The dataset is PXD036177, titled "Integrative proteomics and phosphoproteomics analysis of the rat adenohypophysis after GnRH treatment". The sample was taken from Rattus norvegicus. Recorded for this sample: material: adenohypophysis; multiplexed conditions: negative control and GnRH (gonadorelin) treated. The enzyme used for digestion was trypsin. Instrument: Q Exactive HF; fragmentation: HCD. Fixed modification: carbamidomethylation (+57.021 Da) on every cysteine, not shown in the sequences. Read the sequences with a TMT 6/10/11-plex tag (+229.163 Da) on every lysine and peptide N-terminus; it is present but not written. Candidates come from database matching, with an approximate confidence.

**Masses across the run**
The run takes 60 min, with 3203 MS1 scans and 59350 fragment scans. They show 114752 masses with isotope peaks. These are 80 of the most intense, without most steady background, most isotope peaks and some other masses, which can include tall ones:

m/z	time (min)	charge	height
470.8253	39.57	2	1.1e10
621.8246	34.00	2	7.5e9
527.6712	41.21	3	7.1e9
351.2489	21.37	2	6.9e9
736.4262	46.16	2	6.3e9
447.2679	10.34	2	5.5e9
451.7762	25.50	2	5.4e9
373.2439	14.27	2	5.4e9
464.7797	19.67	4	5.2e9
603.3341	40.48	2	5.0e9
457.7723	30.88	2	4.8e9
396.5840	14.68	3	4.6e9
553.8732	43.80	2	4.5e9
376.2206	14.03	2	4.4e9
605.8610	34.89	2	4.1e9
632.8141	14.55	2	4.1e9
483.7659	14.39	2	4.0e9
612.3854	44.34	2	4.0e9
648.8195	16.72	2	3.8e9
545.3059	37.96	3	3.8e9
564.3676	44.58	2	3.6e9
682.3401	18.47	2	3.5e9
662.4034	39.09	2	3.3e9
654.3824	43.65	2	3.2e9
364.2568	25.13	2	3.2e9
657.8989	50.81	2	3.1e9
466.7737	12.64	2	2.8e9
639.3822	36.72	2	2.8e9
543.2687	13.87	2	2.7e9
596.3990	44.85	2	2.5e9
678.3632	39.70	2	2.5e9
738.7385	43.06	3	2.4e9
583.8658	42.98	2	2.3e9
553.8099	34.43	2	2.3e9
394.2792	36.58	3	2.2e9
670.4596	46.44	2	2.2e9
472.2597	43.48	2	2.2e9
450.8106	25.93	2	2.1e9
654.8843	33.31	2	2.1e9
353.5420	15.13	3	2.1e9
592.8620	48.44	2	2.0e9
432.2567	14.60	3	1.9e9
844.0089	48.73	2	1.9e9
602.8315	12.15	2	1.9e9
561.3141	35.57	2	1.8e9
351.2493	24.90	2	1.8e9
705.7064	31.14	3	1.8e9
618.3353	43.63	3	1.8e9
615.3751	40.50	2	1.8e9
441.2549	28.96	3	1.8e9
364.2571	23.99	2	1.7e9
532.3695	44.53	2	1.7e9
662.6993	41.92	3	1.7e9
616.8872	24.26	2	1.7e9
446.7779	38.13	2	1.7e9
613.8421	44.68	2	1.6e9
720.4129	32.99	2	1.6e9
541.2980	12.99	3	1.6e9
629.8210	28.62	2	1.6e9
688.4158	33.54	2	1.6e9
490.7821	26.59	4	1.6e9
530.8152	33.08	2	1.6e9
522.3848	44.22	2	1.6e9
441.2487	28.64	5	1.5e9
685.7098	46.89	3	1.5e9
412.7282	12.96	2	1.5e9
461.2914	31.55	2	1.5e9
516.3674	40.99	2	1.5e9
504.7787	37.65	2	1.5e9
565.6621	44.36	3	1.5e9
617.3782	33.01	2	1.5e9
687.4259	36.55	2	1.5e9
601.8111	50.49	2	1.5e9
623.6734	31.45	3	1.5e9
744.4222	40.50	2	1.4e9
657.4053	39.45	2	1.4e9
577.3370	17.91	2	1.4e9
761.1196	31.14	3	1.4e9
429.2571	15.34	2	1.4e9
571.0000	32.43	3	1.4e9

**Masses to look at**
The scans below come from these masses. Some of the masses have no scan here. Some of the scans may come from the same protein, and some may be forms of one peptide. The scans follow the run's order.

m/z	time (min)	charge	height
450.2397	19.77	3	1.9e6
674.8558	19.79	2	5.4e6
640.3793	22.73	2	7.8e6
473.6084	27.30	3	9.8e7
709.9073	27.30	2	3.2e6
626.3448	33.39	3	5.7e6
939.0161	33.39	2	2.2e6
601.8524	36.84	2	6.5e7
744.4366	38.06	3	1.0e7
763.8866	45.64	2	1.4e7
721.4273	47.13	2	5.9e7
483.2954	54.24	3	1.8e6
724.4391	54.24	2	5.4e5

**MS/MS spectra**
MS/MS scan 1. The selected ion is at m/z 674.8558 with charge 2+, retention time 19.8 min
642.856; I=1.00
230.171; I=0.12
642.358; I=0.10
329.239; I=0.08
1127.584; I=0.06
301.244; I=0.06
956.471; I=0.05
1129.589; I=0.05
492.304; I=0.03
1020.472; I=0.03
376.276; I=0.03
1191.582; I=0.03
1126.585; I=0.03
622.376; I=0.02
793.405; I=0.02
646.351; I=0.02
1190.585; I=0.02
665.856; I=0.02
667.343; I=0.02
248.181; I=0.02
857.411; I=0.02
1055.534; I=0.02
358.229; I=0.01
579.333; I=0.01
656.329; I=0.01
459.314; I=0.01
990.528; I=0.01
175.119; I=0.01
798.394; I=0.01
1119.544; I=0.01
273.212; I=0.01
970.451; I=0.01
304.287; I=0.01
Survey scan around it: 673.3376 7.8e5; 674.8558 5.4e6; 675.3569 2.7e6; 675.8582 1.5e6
Explained peaks:
whole tag	230.171
a1	301.244
b1	329.239
y1	376.276
y2-CH4SO	459.314
b2	492.304
b3	579.333
precursor-CH4SO++	642.856
precursor-H2O++	665.856
y5-CH4SO	793.405
y5	857.411
y6-CH4SO	956.471
y6	1020.472
Leading candidate: VYSCSM[Oxidation]K
Confidence: probable
Runners-up: n/a

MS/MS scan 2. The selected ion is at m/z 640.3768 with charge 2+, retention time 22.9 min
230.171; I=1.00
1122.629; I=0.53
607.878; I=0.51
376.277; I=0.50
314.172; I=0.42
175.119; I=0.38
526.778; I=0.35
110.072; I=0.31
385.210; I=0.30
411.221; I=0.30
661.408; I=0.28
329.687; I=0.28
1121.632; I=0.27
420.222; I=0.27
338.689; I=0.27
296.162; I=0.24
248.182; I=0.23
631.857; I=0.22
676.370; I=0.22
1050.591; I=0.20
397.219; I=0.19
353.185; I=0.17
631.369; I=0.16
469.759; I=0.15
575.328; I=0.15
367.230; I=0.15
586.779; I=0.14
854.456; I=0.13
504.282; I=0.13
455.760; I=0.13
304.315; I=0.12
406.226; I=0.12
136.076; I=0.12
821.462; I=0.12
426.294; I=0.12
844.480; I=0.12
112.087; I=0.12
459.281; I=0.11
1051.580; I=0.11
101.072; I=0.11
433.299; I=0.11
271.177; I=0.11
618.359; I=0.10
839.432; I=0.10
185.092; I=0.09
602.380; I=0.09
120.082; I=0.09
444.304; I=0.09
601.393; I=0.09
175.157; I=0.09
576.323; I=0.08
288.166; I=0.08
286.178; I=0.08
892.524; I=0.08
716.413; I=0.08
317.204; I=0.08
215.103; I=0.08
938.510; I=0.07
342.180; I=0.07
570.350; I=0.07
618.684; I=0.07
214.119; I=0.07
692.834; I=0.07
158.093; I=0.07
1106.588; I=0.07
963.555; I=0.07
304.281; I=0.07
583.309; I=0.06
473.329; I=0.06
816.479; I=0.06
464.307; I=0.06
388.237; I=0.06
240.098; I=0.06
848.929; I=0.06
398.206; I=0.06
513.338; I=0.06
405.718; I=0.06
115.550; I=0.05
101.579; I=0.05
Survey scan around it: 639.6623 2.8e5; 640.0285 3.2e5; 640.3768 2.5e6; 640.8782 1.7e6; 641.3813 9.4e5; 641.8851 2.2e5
Explained peaks:
whole tag	230.171
b1	317.204
y1	376.277
b2	388.237
b3	459.281
b5	631.369
precursor-NH3++	631.857
y5	821.462
y6	892.524
y7	963.555
Leading candidate: SAAATCLK
Confidence: likely
Runners-up: n/a

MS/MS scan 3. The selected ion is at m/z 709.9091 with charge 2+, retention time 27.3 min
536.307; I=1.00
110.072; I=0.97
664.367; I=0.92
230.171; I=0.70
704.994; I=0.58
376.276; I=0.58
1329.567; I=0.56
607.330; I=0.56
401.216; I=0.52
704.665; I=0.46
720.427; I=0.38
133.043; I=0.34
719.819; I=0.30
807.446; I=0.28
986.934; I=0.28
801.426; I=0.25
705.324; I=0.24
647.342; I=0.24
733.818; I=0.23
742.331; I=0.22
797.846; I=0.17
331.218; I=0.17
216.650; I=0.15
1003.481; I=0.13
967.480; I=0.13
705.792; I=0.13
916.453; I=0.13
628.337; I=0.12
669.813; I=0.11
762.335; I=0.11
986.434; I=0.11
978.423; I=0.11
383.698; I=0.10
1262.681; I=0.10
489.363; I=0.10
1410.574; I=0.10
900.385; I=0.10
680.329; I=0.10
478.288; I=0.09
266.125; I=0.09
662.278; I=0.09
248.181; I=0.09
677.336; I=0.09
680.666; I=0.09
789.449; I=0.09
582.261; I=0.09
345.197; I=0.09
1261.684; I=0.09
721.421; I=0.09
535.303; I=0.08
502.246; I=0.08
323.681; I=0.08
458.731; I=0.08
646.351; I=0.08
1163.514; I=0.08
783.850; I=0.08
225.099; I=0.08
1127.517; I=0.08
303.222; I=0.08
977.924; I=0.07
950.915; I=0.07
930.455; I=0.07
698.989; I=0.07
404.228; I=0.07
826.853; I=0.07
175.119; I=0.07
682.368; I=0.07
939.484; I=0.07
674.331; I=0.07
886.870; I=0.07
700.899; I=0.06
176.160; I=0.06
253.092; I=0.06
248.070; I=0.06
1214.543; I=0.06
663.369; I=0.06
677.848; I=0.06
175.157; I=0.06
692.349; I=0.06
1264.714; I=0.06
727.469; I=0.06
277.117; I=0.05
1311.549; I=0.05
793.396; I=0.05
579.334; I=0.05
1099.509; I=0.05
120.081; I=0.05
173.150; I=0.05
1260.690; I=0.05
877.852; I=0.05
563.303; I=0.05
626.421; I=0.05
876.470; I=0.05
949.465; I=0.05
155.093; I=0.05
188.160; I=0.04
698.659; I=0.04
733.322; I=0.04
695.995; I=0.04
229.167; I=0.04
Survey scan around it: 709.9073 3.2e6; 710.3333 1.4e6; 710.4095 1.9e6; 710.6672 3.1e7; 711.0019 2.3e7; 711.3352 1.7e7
Explained peaks:
immonium H	110.072
immonium F	120.081
whole tag	230.171
b1	345.197
y1	376.276
y2	489.363
a3	535.303
b3	563.303
y3	626.421
b4-H2O	674.331
b4	692.349
precursor-H2O++	700.899
y4	727.469
b5	793.396
b6	930.455
Leading candidate: DFAETHIK
Confidence: probable
Runners-up: n/a
Probable second peptide in the scan: TFEISCCSDHQCK/3 at m/z 710.67, with b2 478.288, y2 536.307, b3 607.330, y3 664.367, y4 801.426, b5 807.446, y5 916.453, b6 967.480, y6 1003.481, b7 1127.517, y7 1163.514, b8 1214.543, b9 1329.567, y9 1410.574

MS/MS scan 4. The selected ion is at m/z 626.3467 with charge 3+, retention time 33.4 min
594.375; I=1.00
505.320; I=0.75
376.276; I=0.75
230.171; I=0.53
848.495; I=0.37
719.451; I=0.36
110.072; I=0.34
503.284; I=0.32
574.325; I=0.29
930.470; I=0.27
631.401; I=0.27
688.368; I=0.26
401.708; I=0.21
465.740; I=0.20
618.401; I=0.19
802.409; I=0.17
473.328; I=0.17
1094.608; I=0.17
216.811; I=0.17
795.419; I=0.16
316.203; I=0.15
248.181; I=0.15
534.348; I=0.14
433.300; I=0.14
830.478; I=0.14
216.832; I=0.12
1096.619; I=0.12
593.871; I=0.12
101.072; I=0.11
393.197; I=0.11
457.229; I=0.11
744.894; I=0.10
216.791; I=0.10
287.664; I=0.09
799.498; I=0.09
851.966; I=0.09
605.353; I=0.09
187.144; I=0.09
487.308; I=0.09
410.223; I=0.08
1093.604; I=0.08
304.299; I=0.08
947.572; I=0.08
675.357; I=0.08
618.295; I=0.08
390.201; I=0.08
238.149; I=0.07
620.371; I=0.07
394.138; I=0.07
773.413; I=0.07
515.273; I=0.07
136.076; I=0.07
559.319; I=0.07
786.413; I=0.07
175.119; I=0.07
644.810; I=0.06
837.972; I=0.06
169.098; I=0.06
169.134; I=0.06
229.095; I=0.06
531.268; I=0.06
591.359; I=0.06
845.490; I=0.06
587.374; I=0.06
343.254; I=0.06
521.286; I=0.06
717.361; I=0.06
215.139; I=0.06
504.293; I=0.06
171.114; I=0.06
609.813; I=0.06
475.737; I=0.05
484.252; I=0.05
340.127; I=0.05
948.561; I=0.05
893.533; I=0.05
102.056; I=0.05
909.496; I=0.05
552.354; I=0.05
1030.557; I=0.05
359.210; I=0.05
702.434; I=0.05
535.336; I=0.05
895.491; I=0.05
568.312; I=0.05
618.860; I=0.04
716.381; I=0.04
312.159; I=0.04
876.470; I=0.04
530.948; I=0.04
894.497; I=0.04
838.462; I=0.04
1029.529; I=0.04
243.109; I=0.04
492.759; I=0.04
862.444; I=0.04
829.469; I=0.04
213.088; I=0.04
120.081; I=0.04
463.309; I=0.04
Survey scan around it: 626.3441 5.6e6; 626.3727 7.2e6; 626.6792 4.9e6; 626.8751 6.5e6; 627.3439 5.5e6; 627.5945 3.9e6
Explained peaks:
immonium Q	101.072
immonium E	102.056
whole tag	230.171
y1	376.276
b1	390.201
y2-H2O	487.308
b2	503.284
y2	505.320
b3	574.325
y3	618.401
b4	688.368
y4-NH3	702.434
y4	719.451
b5	802.409
y5-H2O	830.478
y5	848.495
b6	930.470
y6	947.572
b7	1029.529
Leading candidate: CIANNQVETLEK
Confidence: confident
Runners-up: n/a

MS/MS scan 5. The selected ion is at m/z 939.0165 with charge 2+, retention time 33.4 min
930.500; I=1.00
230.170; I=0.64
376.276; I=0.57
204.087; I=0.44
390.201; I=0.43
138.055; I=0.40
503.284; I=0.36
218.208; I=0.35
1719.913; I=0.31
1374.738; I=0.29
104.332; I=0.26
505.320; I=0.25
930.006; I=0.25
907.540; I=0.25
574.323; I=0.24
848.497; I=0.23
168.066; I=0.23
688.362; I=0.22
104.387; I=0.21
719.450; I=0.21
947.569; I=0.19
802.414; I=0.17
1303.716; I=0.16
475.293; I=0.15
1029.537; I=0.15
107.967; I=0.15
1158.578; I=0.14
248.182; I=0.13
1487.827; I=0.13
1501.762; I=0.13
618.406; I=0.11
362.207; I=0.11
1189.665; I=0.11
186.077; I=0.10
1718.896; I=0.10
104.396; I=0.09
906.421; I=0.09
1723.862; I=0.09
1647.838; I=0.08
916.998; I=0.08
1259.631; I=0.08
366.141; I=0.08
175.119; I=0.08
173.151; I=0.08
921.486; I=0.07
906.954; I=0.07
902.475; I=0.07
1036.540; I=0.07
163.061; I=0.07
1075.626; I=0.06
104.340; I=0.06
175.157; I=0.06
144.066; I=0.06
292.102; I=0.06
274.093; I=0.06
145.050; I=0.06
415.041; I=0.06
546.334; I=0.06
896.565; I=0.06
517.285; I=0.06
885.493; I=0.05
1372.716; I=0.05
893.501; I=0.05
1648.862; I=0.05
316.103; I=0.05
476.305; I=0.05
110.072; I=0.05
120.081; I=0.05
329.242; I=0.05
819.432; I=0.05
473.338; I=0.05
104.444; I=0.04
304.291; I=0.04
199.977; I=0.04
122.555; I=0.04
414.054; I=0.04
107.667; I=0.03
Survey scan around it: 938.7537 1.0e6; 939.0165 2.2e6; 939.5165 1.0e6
Same neutral mass as scan 4, at another charge and at about the same time. Shared peaks include that scan's b5, b7, y1, y2, y3, y4, y5 and y6.
Explained peaks:
whole tag	230.170
a1	362.207
y1	376.276
b1	390.201
a2	475.293
b2	503.284
y2	505.320
a3	546.334
b3	574.323
y3	618.406
b4	688.362
y4	719.450
b5	802.414
y5	848.497
precursor-H2O++	930.006
precursor-NH3++	930.500
y6	947.569
b7	1029.537
y7	1075.626
b8	1158.578
y8	1189.665
b9	1259.631
y9	1303.716
b10	1372.716
y10	1374.738
y11	1487.827
b11	1501.762
Leading candidate: CIANNQVETLEK
Confidence: confident
Runners-up: n/a

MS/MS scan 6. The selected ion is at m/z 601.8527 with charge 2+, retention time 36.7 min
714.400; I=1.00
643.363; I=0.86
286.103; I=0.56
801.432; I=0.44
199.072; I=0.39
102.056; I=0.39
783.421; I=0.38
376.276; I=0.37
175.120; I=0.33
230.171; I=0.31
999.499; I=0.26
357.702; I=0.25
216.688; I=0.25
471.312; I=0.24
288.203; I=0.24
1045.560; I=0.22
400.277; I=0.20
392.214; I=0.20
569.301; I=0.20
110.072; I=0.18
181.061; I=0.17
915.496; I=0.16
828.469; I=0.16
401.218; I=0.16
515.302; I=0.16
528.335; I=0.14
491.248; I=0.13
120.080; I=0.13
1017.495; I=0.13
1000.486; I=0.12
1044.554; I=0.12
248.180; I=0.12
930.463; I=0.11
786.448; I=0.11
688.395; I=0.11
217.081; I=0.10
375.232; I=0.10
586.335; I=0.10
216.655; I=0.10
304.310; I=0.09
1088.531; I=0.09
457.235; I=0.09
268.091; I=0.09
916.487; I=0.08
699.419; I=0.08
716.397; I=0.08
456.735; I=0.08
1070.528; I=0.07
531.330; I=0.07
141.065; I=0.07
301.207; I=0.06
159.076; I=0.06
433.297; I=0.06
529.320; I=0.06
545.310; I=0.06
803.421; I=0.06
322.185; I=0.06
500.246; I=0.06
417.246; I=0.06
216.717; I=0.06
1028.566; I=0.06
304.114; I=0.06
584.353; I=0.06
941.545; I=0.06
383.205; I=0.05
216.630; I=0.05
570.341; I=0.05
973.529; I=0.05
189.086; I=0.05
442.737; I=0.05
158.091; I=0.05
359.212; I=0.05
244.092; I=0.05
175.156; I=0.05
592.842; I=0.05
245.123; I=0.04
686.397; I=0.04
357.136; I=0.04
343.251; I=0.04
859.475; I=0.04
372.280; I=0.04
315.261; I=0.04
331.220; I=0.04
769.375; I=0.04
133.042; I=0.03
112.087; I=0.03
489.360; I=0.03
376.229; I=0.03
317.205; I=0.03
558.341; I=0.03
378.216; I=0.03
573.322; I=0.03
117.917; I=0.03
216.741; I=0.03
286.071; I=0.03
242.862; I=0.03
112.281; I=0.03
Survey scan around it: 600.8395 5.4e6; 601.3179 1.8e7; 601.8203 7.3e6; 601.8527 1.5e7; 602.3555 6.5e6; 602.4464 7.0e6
Explained peaks:
immonium E	102.056
immonium R-NH3	112.087
y1-NH3	158.091
y1	175.120
whole tag	230.171
y2-NH3	245.123
a2	372.280
y3	375.232
b2	400.277
b3	515.302
a4	558.341
b4	586.335
precursor-H2O++	592.842
y6	688.395
b5	699.419
y7	803.421
b6	828.469
y8	916.487
b7	941.545
b8	1028.566
Leading candidate: GLDAIELSR
Confidence: probable
Runners-up: n/a

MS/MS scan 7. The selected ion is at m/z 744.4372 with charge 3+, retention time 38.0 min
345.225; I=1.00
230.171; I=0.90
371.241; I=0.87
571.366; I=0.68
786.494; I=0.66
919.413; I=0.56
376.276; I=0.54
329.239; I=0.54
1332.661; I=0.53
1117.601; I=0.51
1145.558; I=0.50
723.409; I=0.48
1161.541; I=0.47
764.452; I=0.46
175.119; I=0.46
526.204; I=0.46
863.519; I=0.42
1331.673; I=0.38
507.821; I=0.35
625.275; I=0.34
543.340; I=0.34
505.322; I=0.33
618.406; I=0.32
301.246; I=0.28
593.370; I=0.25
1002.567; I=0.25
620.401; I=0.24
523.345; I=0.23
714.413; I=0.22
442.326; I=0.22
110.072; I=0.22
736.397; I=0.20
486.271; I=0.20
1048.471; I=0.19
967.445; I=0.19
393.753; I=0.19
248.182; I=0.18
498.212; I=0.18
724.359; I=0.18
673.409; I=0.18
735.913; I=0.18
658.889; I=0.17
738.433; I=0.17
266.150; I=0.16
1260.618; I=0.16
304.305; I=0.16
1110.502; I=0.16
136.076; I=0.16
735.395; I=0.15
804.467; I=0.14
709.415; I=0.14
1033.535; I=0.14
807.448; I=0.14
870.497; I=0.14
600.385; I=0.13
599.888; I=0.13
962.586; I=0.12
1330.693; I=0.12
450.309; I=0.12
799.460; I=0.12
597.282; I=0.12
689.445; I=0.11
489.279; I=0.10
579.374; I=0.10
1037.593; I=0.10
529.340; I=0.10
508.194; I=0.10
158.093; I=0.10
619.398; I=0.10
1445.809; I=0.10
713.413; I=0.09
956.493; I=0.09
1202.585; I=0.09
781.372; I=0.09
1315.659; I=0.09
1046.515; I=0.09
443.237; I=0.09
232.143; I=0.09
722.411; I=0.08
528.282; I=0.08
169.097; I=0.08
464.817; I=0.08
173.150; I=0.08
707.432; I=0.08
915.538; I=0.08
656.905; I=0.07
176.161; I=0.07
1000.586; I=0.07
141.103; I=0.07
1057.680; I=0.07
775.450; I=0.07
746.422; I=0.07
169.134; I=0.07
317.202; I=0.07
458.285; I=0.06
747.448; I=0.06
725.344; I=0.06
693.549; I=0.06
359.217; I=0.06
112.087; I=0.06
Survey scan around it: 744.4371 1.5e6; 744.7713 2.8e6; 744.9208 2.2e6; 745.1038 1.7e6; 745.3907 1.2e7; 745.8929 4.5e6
Explained peaks:
whole tag	230.171
y4++	345.225
y1	376.276
y5++	393.753
b4++	464.817
y2	505.322
b5++	529.340
b6++	593.370
y3	618.406
b7++	658.889
y4	689.445
b8-H2O++	714.413
b8++	723.409
precursor-H2O+++	738.433
y5	786.494
b10++	807.448
y6	915.538
b5	1057.680
b8	1445.809
Leading candidate: KVIEEQMEPALEK
Confidence: probable
Runners-up: n/a
Probable second peptide in the scan: VIEPMACDGLR/2 at m/z 745.39, with y1 175.119, b2 442.326, b3 571.366, b5 799.460, b6 870.497, y8 919.413, b8 1145.558, y10 1161.541, b9 1202.585, b10 1315.659

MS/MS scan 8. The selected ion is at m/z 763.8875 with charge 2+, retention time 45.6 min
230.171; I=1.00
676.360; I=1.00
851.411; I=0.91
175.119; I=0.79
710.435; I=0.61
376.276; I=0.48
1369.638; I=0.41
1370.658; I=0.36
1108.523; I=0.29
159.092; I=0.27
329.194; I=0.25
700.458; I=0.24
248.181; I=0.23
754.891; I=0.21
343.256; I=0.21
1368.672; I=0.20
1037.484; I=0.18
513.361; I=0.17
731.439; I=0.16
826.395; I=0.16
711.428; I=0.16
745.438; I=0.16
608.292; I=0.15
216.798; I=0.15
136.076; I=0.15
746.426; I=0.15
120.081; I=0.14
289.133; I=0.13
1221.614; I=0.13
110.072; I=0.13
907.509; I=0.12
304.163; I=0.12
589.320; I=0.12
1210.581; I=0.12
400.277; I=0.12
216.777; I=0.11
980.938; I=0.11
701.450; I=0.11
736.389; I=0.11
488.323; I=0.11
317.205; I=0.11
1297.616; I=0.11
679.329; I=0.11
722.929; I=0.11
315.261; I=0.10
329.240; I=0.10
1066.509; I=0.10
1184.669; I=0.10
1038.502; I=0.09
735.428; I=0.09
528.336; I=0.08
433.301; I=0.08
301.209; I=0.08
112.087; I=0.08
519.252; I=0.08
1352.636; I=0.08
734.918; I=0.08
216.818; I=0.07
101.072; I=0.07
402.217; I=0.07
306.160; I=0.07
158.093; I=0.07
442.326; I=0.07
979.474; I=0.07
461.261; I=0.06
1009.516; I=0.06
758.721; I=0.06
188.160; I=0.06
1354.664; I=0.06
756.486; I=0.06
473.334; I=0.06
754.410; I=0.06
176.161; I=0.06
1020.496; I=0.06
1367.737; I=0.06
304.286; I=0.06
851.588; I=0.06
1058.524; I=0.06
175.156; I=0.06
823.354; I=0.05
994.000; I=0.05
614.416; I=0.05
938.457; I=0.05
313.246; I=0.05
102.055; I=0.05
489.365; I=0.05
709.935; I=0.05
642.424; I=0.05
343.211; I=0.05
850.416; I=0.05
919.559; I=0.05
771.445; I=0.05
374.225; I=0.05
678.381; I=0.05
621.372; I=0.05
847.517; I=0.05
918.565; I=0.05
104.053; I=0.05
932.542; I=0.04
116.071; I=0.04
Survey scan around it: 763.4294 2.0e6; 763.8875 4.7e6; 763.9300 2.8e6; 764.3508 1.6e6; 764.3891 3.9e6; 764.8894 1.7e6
Explained peaks:
immonium Q	101.072
immonium M	104.053
immonium R-NH3	112.087
immonium F	120.081
y1-NH3	158.093
immonium W	159.092
y1	175.119
whole tag	230.171
y2-NH3	289.133
y2	306.160
b1	317.205
b2	374.225
y3-NH3	402.217
b3	461.261
b4	589.320
y5	676.360
b5	736.389
precursor-H2O++	754.891
b6	851.411
y7	938.457
b7	1037.484
y8	1066.509
b8	1108.523
y10	1210.581
b9	1221.614
b10	1352.636
Leading candidate: SGSQFDWALMR
Confidence: confident
Runners-up: n/a

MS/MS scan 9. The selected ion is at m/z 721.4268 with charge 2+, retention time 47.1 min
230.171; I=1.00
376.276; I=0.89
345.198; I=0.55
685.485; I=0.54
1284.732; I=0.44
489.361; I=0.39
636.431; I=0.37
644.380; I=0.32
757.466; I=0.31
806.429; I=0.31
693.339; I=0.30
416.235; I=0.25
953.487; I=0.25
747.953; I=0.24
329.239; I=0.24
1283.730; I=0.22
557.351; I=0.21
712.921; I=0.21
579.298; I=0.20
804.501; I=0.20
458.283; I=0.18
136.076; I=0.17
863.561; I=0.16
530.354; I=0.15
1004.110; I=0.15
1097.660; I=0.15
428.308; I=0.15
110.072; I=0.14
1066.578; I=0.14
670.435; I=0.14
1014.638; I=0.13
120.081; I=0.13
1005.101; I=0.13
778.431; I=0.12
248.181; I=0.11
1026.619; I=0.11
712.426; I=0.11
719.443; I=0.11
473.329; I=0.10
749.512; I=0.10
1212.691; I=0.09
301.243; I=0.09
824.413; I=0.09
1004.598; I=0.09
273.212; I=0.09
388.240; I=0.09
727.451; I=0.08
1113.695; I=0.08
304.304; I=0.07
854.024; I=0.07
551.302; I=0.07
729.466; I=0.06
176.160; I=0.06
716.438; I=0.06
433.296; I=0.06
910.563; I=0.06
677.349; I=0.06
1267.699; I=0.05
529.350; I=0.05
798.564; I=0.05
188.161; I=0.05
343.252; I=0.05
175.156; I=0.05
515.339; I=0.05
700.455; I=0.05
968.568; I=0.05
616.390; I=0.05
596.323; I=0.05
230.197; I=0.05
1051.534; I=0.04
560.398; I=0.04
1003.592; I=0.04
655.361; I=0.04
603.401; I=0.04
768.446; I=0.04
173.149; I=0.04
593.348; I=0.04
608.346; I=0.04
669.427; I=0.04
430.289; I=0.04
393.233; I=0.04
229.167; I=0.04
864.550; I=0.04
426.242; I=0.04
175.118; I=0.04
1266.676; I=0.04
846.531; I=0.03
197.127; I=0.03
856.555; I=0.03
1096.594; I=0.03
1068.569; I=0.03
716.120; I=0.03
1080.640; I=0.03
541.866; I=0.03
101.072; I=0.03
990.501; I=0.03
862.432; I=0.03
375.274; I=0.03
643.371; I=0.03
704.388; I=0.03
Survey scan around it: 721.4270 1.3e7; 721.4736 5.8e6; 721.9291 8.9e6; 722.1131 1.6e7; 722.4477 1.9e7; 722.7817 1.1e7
Explained peaks:
immonium F	120.081
immonium Y	136.076
whole tag	230.171
b1	345.198
y1	376.276
a2	388.240
b2	416.235
y2	489.361
a3	551.302
b3	579.298
y3	636.431
b4	693.339
precursor-H2O++	712.426
precursor-NH3++	712.921
y4	749.512
a5	778.431
b5	806.429
y5-NH3	846.531
y5	863.561
b6	953.487
y6	1026.619
b7	1066.578
y7-NH3	1080.640
y7	1097.660
Leading candidate: DAYNIFLK
Confidence: confident
Runners-up: n/a

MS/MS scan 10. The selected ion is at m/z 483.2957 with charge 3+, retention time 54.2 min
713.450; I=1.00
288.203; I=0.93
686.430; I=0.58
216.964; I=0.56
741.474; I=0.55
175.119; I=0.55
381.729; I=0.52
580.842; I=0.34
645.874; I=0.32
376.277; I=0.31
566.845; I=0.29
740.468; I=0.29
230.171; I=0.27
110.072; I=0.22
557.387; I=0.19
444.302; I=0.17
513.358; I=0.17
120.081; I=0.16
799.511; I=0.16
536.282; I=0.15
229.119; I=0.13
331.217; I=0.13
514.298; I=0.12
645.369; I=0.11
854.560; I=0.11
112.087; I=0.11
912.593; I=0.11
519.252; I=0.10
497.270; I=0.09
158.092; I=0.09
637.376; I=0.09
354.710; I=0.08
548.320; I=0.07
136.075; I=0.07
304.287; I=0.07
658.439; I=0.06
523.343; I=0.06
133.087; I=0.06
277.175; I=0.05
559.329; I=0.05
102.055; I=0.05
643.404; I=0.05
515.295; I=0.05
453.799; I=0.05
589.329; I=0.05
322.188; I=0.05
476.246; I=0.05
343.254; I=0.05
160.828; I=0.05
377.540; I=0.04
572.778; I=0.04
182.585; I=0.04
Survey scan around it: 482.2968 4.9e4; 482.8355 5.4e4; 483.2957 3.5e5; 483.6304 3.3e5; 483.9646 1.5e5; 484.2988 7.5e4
Explained peaks:
immonium E	102.055
immonium R-NH3	112.087
y1-NH3	158.092
y1	175.119
whole tag	230.171
y2	288.203
b1	331.217
y6++	381.729
b2	444.302
y4-NH3	519.252
y4	536.282
b3	557.387
y9++	559.329
a4	658.439
b4	686.430
b5	799.511
b6	912.593
Leading candidate: TLLELIPELR plus a sodium ion in place of a proton (+21.982 Da), site not determined
Confidence: probable
Runners-up: n/a

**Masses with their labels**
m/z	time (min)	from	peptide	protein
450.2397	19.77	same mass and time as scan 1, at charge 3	VYSCSM[Oxidation]K	Lrpprc
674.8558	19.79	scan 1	VYSCSM[Oxidation]K	Lrpprc
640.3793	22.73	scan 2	SAAATCLK (uncertain)	Atm, if the peptide is right
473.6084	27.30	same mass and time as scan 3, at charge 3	DFAETHIK	Lrpprc
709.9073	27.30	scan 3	DFAETHIK	Lrpprc
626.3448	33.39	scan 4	CIANNQVETLEK	Lrpprc
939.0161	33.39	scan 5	CIANNQVETLEK	Lrpprc
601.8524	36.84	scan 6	GLDAIELSR	Lrpprc
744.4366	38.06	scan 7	KVIEEQMEPALEK	Lrpprc
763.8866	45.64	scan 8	SGSQFDWALMR	Lrpprc
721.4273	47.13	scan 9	DAYNIFLK	Lrpprc
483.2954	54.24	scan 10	TLLELIPELR and a sodium ion in place of a proton (+21.982 Da), position not fixed by the fragments	Lrpprc
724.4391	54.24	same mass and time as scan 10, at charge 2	TLLELIPELR with a sodium ion in place of a proton (+21.982 Da); the site is not settled	Lrpprc

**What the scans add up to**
- Scans 1, 3, 4, 5, 6, 7, 8, 9 and 10: 8 peptides of Leucine-rich PPR motif-containing protein, mitochondrial (Lrpprc, Q5SGE0). These scans cover residues 78-88, 929-940, 1049-1056, 1090-1097, 1166-1174, 1222-1234, 1304-1313 and 1318-1324 of its 1392 residues.